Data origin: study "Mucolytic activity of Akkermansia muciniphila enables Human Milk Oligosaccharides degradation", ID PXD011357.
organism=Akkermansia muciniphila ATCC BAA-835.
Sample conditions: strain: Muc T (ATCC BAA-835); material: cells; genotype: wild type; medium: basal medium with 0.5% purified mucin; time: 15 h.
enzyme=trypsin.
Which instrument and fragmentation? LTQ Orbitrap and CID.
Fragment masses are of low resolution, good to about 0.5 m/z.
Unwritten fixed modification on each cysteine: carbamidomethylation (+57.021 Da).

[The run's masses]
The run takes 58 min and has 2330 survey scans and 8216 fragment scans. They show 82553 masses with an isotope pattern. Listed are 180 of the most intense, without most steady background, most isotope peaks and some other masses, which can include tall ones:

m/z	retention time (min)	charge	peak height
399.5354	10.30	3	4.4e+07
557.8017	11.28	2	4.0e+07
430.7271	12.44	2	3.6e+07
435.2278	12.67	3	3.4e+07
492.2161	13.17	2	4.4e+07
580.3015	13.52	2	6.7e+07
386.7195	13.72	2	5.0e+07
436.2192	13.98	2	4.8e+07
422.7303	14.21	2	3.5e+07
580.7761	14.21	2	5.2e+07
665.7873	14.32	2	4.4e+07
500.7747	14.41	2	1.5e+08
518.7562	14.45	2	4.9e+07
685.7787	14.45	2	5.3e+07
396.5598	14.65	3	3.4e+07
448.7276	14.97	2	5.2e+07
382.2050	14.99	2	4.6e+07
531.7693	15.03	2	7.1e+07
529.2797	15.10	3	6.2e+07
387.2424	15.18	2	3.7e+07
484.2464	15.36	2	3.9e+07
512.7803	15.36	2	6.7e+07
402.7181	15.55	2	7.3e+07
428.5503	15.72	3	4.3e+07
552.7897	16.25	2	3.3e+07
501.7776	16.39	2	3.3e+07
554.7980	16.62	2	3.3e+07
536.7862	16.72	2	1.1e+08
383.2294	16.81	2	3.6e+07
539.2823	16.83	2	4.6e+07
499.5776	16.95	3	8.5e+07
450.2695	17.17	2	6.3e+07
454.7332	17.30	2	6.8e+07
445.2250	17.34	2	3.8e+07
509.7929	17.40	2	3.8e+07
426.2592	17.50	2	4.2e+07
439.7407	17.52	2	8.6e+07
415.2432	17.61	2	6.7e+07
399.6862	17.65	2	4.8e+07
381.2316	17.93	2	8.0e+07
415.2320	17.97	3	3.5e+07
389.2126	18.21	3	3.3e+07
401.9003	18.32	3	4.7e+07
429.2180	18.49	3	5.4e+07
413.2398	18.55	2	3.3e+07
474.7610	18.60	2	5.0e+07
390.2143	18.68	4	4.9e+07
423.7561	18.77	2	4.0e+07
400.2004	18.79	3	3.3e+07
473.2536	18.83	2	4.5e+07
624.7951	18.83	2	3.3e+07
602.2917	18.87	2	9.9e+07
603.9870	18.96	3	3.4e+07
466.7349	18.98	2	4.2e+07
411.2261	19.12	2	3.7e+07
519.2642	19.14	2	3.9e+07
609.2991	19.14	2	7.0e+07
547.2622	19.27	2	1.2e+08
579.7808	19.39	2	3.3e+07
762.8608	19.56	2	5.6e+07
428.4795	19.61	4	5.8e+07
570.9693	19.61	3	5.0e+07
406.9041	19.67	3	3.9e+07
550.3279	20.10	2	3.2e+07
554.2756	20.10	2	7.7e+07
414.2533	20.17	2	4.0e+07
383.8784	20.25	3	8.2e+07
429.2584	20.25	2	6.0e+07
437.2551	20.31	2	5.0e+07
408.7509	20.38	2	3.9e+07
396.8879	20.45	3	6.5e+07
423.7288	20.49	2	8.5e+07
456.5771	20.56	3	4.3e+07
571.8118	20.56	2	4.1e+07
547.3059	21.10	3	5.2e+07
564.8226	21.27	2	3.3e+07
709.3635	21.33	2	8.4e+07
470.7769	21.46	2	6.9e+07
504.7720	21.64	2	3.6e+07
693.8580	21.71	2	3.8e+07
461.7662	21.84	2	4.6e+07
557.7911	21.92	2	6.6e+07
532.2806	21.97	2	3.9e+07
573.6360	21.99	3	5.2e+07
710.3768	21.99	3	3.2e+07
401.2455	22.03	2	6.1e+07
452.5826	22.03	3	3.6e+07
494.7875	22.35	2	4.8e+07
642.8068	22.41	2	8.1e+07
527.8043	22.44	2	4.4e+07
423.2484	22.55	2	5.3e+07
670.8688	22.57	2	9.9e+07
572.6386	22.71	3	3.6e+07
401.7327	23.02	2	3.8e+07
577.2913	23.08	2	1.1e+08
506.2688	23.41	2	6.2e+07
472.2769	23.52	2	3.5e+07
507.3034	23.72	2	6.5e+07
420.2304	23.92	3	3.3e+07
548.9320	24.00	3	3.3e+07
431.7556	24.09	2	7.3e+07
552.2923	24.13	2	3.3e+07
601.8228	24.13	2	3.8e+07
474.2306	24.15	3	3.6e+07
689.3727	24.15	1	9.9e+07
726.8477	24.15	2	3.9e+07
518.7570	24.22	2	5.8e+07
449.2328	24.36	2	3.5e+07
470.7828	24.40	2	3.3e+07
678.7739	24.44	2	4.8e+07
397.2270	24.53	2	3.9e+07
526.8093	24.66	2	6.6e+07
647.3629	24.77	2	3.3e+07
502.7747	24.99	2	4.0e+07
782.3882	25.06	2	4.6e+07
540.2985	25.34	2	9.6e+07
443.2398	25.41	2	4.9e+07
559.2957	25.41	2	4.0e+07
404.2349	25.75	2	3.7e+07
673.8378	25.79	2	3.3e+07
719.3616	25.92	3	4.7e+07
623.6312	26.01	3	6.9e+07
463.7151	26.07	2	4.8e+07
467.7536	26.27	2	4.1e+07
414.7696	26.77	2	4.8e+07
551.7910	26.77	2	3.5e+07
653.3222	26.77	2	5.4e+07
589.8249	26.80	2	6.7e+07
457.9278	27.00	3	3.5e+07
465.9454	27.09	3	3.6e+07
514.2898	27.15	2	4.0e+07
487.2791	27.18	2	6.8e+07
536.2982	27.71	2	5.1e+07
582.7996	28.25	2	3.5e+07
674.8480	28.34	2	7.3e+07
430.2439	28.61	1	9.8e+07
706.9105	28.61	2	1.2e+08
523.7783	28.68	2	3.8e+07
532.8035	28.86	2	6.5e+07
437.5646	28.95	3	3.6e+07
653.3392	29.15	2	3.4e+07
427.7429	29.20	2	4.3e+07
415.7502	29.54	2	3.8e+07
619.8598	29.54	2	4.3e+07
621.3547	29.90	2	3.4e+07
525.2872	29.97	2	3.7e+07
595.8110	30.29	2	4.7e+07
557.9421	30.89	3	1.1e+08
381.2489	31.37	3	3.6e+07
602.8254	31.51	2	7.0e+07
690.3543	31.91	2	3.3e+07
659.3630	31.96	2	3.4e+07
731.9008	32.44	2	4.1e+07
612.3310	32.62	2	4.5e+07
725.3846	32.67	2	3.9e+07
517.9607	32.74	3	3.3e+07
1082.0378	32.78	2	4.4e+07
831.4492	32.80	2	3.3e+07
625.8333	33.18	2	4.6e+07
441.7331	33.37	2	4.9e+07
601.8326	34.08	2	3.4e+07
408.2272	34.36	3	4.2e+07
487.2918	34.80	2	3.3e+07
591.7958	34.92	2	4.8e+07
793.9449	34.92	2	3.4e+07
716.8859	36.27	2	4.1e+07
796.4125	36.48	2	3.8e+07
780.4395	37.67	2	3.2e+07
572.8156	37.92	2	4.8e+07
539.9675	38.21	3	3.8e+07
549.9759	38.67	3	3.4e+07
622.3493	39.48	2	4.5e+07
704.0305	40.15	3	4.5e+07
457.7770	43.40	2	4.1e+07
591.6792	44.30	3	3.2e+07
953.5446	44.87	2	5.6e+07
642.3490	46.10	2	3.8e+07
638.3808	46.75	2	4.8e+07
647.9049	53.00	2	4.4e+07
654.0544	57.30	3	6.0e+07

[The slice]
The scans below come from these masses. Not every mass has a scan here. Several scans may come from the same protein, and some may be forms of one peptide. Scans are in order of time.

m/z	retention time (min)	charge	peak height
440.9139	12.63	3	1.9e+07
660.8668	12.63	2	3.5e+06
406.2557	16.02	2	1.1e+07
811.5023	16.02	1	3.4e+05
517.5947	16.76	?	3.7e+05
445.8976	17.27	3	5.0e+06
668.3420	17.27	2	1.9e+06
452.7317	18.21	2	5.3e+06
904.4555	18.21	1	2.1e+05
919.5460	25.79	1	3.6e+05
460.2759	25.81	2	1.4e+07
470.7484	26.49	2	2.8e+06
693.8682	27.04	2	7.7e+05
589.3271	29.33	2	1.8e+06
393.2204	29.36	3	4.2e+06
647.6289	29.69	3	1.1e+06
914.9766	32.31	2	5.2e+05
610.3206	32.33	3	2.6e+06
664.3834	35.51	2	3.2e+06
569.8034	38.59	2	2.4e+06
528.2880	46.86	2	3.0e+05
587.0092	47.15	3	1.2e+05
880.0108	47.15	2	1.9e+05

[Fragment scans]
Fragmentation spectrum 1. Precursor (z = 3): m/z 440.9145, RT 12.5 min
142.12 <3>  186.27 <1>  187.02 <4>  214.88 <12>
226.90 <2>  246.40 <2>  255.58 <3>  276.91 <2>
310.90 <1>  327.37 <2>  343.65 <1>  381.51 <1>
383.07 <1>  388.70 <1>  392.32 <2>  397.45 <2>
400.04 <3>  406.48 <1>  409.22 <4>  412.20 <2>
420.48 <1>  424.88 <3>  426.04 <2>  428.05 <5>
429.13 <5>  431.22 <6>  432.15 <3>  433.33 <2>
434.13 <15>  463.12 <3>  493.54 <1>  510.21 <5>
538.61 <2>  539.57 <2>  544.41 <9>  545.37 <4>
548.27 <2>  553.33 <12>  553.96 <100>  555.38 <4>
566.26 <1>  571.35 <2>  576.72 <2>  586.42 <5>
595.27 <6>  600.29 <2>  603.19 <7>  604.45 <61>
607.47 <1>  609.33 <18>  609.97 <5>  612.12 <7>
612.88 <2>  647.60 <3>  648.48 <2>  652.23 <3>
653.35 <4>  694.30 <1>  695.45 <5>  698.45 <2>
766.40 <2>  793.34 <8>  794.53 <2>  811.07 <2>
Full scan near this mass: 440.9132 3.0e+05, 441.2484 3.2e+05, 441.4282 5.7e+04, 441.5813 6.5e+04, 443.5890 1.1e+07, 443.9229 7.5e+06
ID: ITGQKPSVTYAR
Chance of being right: 0.99
Source protein: Large ribosomal subunit protein uL5 (rplE, B2UQM3)
Peaks accounted for:
ion	m/z
a2	187.02
y3	409.22
y10(2+)	553.96
y11(2+)	604.45
y5	609.33
y7	793.34
y7 M+1	794.53

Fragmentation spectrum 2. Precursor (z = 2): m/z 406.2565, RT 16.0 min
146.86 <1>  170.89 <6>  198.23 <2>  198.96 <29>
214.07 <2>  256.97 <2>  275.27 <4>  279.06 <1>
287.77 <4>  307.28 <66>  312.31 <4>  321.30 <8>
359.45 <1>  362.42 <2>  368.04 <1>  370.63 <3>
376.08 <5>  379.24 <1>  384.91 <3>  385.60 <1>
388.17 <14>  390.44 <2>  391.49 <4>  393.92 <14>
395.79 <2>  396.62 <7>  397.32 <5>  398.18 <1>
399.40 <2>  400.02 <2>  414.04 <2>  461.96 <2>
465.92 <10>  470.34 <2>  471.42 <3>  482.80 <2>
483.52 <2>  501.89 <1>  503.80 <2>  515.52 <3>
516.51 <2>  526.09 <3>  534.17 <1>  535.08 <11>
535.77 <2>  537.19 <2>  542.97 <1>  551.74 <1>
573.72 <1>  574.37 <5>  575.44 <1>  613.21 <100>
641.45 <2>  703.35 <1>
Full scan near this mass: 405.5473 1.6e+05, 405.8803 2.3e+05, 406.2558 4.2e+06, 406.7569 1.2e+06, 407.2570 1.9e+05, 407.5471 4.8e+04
ID: VVPGLQAK
Chance of being right: 0.85
Source protein: Large ribosomal subunit protein uL5 (rplE, B2UQM3)
Peaks accounted for:
ion	m/z
a2	170.89
b2	198.96
y6(2+)	307.28
b5	465.92
y6	613.21

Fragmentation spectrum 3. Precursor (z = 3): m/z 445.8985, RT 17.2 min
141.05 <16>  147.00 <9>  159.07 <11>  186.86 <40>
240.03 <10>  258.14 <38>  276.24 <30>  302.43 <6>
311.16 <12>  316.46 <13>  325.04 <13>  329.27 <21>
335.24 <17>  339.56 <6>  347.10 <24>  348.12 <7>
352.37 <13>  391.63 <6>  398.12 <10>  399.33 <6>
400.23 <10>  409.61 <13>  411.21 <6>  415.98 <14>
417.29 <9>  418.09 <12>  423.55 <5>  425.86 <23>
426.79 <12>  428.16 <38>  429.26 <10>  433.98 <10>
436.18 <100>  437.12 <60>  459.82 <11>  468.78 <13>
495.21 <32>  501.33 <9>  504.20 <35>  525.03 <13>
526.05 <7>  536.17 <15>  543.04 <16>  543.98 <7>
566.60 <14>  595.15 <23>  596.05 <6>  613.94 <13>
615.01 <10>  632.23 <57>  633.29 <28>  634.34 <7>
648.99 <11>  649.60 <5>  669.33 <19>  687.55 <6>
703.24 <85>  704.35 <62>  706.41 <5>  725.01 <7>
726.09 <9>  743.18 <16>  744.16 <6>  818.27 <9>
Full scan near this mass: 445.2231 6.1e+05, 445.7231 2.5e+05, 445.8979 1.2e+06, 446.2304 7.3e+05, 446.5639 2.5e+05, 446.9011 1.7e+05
ID: GHNNILGETAPGR
Chance of being right: 0.99
Source protein: Redoxin domain protein (Amuc_0260, B2UMF4)
Peaks accounted for:
ion	m/z
y3-H2O	311.16
b6(2+)	325.04
y3	329.27
y4	400.23
b8(2+)	418.09
b9(2+)	468.78
b10-H2O(2+)	495.21
y5	501.33
b10(2+)	504.20
b5	536.17
y7	687.55
b7	706.41

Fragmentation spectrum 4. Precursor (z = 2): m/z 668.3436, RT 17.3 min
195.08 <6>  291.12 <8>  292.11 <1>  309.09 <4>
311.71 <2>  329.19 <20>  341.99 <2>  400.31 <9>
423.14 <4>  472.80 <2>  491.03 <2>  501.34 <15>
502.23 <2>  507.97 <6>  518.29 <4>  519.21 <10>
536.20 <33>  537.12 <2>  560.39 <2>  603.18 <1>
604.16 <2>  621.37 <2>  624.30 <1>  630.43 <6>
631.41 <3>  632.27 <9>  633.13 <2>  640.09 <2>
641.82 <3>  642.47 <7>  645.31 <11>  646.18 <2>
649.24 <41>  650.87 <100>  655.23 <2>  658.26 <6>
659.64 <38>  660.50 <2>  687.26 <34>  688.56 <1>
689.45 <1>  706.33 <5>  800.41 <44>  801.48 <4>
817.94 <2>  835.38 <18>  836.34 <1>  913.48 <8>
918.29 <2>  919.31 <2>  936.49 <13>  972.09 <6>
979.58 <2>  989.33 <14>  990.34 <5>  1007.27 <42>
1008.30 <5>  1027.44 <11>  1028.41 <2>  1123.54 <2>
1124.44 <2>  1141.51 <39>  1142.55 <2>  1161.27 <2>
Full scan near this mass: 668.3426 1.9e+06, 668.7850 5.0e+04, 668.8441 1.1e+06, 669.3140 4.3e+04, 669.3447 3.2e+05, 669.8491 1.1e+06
Same neutral mass as scan 3, at another charge and at about the same time. The peaks in common include scan 3's b5, b7, y3, y4, y5 and y7.
ID: GHNNILGETAPGR
Chance of being right: 0.99
Source protein: Redoxin domain protein (Amuc_0260, B2UMF4)
Peaks accounted for:
ion	m/z
b2	195.08
b3-H2O	291.12
b3	309.09
y3	329.19
y4	400.31
b4	423.14
y5	501.34
y5 M+1	502.23
b5-H2O	518.29
b5-NH3	519.21
b5	536.20
b5 M+1	537.12
y6	630.43
b6-NH3	632.27
b6-NH3 M+1	633.13
y12(2+)	640.09
b6	649.24
precursor-H2O(2+)	659.64
y7	687.26
b7	706.33
y8	800.41
y8 M+1	801.48
b8	835.38
b8 M+1	836.34
y9	913.48
b9-H2O	918.29
b9	936.49
b10-H2O	989.33
b10	1007.27
b10 M+1	1008.30
y10	1027.44
y10 M+1	1028.41
y11	1141.51
y11 M+1	1142.55

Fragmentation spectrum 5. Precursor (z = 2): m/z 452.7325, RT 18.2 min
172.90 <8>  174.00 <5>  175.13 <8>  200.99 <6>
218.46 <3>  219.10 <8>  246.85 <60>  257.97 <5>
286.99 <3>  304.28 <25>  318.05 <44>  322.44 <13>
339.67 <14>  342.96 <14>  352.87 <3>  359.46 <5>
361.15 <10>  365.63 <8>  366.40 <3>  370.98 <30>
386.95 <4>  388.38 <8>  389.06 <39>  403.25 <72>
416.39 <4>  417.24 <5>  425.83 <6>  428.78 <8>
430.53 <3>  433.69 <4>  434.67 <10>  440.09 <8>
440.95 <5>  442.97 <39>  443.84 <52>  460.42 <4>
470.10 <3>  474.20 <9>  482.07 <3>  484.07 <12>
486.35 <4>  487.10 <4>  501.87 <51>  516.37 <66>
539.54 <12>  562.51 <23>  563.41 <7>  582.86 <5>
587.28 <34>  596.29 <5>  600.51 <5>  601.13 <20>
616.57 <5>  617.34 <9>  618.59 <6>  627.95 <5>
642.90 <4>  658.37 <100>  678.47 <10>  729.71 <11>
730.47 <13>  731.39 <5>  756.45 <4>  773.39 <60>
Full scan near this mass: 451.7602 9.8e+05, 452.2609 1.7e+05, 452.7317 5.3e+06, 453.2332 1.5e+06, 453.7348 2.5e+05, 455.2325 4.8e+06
ID: MDAALVER
Chance of being right: 0.99
Source protein: Redoxin domain protein (Amuc_0260, B2UMF4)
Peaks accounted for:
ion	m/z
y1	175.13
a2	219.10
b2	246.85
y2	304.28
b3	318.05
a4	361.15
b4-H2O	370.98
b4	389.06
y3	403.25
precursor-H2O(2+)	443.84
a5	474.20
b5-H2O	484.07
y4	516.37
y5	587.28
b6	601.13
y6	658.37
b7	730.47
b7 M+1	731.39
y7-NH3	756.45
y7	773.39

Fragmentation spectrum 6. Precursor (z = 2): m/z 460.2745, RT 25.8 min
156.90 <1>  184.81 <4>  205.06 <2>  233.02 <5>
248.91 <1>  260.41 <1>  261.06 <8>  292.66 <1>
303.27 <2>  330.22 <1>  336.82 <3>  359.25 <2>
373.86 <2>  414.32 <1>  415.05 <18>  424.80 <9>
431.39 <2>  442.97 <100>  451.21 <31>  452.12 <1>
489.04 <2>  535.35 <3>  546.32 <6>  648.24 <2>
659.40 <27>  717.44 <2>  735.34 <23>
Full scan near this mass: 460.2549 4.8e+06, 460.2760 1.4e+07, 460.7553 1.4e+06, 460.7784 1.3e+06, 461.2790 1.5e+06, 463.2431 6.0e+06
ID: ALSLTSISK
Chance of being right: 0.90
Source protein: Redoxin domain protein (Amuc_0260, B2UMF4)
Peaks accounted for:
ion	m/z
b2	184.81
y7-H2O(2+)	359.25
y8(2+)	424.80
precursor-H2O(2+)	451.21
y5	535.35
y7	735.34

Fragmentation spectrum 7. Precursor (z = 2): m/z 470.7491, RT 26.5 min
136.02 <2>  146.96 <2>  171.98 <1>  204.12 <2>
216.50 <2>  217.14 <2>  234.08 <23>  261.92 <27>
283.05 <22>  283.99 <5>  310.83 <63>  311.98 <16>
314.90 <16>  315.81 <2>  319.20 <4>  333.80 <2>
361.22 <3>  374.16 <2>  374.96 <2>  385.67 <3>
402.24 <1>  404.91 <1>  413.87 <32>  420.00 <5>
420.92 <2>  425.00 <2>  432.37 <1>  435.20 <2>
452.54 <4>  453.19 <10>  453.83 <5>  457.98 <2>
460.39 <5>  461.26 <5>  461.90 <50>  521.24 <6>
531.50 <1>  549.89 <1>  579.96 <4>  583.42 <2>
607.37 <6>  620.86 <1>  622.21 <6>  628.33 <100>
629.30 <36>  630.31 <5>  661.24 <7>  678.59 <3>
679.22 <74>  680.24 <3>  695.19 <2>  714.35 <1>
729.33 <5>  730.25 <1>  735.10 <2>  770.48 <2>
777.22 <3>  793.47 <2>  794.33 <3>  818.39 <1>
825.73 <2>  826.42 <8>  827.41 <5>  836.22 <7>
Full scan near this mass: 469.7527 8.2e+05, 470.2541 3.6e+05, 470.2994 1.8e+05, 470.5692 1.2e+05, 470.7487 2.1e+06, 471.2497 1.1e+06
ID: NFGTFQVK
Chance of being right: 0.99
Source protein: Histone family protein DNA-binding protein (Amuc_0281, B2UMR7)
Peaks accounted for:
ion	m/z
a2	234.08
b2	261.92
b3	319.20
y7(2+)	413.87
b4	420.00
b4 M+1	420.92
precursor-H2O(2+)	461.90
y4	521.24
y5	622.21
y6-H2O	661.24
y6	679.22
y6 M+1	680.24
b7-NH3	777.22
b7	794.33
y7	826.42
y7 M+1	827.41

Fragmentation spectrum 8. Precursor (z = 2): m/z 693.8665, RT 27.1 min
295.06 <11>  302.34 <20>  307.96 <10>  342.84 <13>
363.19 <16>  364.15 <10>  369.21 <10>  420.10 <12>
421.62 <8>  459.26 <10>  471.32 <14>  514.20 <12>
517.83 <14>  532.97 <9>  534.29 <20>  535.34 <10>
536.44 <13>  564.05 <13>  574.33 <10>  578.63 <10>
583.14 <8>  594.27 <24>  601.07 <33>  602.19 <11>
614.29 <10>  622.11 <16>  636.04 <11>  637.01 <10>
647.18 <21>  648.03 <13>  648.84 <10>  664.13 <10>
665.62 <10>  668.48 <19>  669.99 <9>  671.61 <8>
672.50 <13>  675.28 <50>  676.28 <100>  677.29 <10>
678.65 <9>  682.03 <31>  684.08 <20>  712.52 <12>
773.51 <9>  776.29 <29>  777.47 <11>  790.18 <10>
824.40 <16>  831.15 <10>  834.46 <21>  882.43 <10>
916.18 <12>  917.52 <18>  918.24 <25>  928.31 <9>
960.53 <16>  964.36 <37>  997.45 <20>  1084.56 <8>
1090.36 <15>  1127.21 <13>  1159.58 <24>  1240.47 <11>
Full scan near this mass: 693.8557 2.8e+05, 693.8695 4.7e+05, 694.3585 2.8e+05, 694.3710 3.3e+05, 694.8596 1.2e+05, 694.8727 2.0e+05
ID: LGGYGYTTGASVLK
Chance of being right: 0.90
Source protein: Outer membrane autotransporter barrel domain protein (Amuc_1537, B2ULH1)
Peaks accounted for:
ion	m/z
a4	363.19
a5	420.10
y6	574.33
a6	583.14
y7	675.28
y8	776.29
y8 M+1	777.47
y11	1159.58
b13	1240.47

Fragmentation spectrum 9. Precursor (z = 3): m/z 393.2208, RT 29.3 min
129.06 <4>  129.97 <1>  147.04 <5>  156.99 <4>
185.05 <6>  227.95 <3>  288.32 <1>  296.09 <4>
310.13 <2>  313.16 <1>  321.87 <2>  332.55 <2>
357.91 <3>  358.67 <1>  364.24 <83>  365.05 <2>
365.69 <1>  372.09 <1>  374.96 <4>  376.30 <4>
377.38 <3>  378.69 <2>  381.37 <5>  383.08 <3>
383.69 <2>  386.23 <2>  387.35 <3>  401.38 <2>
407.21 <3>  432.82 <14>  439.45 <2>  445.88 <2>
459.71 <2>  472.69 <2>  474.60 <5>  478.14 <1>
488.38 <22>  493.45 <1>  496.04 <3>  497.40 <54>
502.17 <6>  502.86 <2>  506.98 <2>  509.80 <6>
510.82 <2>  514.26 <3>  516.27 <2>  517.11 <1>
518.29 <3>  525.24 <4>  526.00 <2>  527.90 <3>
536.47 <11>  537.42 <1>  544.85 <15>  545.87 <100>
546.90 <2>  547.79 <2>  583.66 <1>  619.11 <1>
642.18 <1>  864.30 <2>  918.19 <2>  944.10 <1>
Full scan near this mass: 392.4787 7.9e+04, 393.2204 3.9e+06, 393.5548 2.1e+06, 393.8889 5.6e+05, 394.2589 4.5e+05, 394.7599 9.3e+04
ID: SPESLKEFLK
Chance of being right: 0.99
Source protein: Redoxin domain protein (Amuc_0260, B2UMF4)
Peaks accounted for:
ion	m/z
y1-H2O	129.06
y1	147.04
a2	156.99
b2	185.05
b3-H2O	296.09
y9(3+)	364.24
b4-H2O	383.08
precursor-H2O(3+)	387.35
y3	407.21
y7(2+)	432.82
b8(2+)	459.71
y8-H2O(2+)	488.38
y8(2+)	497.40
b5	514.26
b9(2+)	516.27
y4-H2O	518.29
y4	536.47
y4 M+1	537.42
y9(2+)	545.87

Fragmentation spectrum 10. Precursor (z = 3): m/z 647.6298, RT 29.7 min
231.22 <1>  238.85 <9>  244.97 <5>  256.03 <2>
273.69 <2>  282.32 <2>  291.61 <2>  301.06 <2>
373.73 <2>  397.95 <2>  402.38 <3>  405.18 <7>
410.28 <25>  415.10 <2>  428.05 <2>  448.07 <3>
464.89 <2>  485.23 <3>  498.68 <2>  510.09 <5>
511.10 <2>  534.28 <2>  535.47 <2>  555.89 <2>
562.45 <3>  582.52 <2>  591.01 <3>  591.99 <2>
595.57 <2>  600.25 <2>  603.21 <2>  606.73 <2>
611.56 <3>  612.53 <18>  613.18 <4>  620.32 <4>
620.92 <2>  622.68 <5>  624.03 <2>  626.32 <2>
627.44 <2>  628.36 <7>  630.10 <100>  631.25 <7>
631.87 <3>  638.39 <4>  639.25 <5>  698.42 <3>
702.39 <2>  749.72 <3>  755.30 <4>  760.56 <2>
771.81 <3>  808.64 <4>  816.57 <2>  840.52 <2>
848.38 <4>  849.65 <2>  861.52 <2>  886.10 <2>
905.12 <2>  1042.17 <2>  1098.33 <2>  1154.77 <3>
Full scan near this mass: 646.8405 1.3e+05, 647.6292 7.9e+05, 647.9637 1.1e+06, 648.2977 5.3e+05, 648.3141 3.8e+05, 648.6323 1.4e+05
ID: unassigned

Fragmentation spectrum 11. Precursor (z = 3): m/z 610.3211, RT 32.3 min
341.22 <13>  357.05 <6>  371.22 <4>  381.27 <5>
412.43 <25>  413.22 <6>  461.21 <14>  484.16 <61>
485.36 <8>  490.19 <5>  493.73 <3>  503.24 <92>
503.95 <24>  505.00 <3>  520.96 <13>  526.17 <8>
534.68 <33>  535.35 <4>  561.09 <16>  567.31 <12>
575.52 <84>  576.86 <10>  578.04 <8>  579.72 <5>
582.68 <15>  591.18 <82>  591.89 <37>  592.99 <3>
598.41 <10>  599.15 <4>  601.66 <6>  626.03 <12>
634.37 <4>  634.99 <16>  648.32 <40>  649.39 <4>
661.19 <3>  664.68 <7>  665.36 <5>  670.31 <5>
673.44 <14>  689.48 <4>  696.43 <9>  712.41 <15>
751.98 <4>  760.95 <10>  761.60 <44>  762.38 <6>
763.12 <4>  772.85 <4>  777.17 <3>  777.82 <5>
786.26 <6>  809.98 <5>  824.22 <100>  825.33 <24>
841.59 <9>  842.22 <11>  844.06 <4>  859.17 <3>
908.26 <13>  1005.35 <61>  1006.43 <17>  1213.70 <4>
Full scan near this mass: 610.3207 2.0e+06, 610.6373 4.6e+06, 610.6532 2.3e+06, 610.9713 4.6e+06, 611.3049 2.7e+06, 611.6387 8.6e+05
ID: RVDIPDQPFISADVEK
Chance of being right: 0.99
Source protein: Multifunctional fusion protein (lpxC, B2UNL5)
Peaks accounted for:
ion	m/z
y3-H2O	357.05
b7(2+)	412.43
b8(2+)	461.21
b4	484.16
y4	490.19
y9(2+)	503.24
b9(2+)	534.68
y5	561.09
y10(2+)	567.31
b10-NH3(2+) or b10-H2O(2+)	582.68
b10(2+)	591.18
b11(2+)	634.99
y6	648.32
y6 M+1	649.39
b12-H2O(2+)	661.19
b12(2+)	670.31
y12(2+)	673.44
b14(2+)	777.17
b7	824.22
b7 M+1	825.33
b15(2+)	842.22
y8	908.26
y9	1005.35
y9 M+1	1006.43

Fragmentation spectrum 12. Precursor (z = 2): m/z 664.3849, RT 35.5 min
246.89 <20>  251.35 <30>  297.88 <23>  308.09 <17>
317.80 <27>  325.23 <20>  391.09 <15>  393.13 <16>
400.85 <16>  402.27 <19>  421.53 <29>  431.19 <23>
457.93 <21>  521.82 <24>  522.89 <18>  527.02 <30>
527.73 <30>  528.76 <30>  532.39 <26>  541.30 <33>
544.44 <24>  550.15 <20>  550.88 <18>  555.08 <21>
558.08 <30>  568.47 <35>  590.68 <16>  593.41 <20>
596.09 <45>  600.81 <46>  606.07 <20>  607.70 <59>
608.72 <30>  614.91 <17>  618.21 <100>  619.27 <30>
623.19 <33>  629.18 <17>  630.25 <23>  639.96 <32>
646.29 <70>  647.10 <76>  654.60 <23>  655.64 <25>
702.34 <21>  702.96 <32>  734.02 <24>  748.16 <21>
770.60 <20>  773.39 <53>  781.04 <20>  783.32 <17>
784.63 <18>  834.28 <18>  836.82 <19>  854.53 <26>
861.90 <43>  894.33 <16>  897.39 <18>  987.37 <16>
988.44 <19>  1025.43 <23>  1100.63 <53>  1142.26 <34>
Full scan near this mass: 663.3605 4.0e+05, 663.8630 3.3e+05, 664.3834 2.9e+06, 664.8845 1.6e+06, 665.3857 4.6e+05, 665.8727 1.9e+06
ID: VQIDVAGTLLNGK
Chance of being right: 0.99
Source protein: Redoxin domain protein (Amuc_0260, B2UMF4)
Peaks accounted for:
ion	m/z
y4	431.19
y5	544.44
y11(2+)	550.88
b5	555.08
y12(2+)	614.91
precursor-H2O(2+)	655.64
y7	702.34
y8	773.39
b9	897.39
y10	987.37
y11	1100.63

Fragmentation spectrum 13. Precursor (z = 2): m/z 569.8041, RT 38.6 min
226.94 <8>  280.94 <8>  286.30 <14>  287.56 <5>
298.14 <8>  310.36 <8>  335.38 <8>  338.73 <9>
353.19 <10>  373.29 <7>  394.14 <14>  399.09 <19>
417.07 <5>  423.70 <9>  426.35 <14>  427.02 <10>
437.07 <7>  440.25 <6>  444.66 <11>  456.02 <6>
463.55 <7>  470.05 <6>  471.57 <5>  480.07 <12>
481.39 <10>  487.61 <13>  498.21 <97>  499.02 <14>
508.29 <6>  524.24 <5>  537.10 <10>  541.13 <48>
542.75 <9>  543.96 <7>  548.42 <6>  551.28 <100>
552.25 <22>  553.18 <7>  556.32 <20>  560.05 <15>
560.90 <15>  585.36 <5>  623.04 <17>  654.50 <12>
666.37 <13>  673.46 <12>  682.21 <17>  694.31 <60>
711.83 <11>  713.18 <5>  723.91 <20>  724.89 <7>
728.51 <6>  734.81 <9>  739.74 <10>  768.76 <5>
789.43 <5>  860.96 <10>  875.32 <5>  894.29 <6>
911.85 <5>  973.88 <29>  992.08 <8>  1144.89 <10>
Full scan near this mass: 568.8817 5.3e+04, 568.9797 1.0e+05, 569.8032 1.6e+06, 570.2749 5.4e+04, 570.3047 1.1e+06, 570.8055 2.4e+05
ID: EDSLASYILK
Chance of being right: 0.85
Close rivals: EDSLASYLLK (confidence 0.15)
Source protein: Redoxin domain protein (Amuc_0260, B2UMF4)
Fragments explained for the leading candidate:
ion	m/z
b2-H2O	226.94
y3	373.29
a4	417.07
b4-H2O	427.02
b5-H2O	498.21
b5-H2O M+1	499.02
precursor-H2O(2+)	560.90
b6-H2O	585.36
y6	694.31
y7-H2O	789.43

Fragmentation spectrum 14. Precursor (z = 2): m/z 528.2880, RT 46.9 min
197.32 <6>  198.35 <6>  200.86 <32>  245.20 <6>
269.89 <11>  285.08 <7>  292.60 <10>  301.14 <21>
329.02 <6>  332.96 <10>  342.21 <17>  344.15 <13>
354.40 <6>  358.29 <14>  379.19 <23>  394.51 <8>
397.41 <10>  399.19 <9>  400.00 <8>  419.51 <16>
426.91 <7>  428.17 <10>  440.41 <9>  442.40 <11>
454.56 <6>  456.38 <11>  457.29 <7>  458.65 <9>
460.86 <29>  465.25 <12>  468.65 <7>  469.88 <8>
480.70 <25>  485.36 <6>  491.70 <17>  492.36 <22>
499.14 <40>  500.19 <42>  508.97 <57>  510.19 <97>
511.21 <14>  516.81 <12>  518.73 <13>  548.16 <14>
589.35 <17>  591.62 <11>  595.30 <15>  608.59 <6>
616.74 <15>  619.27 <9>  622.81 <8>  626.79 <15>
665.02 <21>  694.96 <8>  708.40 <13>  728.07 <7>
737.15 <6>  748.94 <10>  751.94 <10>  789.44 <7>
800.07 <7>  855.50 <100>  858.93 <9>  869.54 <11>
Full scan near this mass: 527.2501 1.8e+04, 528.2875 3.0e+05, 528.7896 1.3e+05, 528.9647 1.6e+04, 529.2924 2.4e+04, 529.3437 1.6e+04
ID: TVFISFWR
Chance of being right: 0.95
Source protein: Redoxin domain protein (Amuc_0260, B2UMF4)
Peaks accounted for:
ion	m/z
b2	200.86
y2-NH3	344.15
y6(2+)	428.17
b5	548.16
y4	595.30
y5	708.40
y6	855.50

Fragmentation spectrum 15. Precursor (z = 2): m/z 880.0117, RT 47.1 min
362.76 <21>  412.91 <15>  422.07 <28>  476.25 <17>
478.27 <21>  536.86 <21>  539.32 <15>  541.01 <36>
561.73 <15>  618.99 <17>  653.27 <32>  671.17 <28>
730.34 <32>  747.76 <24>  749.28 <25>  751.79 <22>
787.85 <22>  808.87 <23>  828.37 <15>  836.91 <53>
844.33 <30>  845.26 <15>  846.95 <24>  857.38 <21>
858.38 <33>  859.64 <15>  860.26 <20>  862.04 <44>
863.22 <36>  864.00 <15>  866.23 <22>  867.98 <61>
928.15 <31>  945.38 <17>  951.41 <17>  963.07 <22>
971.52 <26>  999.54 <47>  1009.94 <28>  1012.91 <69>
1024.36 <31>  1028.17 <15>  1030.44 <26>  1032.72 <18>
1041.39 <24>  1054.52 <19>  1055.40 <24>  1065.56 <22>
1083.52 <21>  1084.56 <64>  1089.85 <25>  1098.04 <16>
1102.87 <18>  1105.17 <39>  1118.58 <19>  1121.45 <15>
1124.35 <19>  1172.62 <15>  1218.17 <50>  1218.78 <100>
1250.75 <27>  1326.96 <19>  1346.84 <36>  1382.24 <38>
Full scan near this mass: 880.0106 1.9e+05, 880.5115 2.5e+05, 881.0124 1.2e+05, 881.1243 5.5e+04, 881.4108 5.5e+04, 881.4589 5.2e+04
ID: SVILQPLFNASIVTTR
Chance of being right: 0.99
Source protein: Outer membrane autotransporter barrel domain protein (Amuc_1537, B2ULH1)
Peaks accounted for:
ion	m/z
y4	476.25
y10(2+)	561.73
y7	747.76
b7	751.79
y15(2+)	836.91
b9	1012.91
b10-H2O	1065.56
b10	1083.52
y11	1218.78
y12	1346.84

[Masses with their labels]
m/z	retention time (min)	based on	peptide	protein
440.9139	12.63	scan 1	ITGQKPSVTYAR	rplE
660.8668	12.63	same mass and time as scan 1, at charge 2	ITGQKPSVTYAR	rplE
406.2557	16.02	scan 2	VVPGLQAK	rplE
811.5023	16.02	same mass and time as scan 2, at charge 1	VVPGLQAK	rplE
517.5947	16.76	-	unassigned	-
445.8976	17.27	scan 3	GHNNILGETAPGR	Redoxin domain protein (B2UMF4)
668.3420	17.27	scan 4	GHNNILGETAPGR	Redoxin domain protein (B2UMF4)
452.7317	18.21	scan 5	MDAALVER	Redoxin domain protein (B2UMF4)
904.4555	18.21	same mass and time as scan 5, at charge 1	MDAALVER	Redoxin domain protein (B2UMF4)
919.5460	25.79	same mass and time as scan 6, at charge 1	ALSLTSISK	Redoxin domain protein (B2UMF4)
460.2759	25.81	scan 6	ALSLTSISK	Redoxin domain protein (B2UMF4)
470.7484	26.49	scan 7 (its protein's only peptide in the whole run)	NFGTFQVK	Histone family protein DNA-binding protein (B2UMR7) (rests on one peptide)
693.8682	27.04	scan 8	LGGYGYTTGASVLK	Outer membrane autotransporter barrel domain protein (B2ULH1)
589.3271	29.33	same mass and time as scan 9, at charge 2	SPESLKEFLK	Redoxin domain protein (B2UMF4)
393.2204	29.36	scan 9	SPESLKEFLK	Redoxin domain protein (B2UMF4)
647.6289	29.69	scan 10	unassigned	-
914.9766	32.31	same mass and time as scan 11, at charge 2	RVDIPDQPFISADVEK	lpxC
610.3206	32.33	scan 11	RVDIPDQPFISADVEK	lpxC
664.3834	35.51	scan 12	VQIDVAGTLLNGK	Redoxin domain protein (B2UMF4)
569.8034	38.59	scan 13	EDSLASYILK	Redoxin domain protein (B2UMF4)
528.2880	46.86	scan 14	TVFISFWR	Redoxin domain protein (B2UMF4)
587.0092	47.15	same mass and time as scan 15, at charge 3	SVILQPLFNASIVTTR	Outer membrane autotransporter barrel domain protein (B2ULH1)
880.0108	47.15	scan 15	SVILQPLFNASIVTTR	Outer membrane autotransporter barrel domain protein (B2ULH1)

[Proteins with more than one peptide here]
- Scans 1 and 2: 2 peptides of Large ribosomal subunit protein uL5 (rplE, B2UQM3). These scans cover residues 14-21 and 62-73 of its 193 residues.
- Scans 3, 4, 5, 6, 9, 12, 13 and 14: 7 peptides of Redoxin domain protein (Amuc_0260, B2UMF4). These scans cover residues 113-122, 281-293, 300-307, 350-358, 427-447 and 637-646 of its 730 residues.
- Scans 8 and 15: 2 peptides of Outer membrane autotransporter barrel domain protein (Amuc_1537, B2ULH1). These scans cover residues 152-165 and 3007-3022 of its 3152 residues.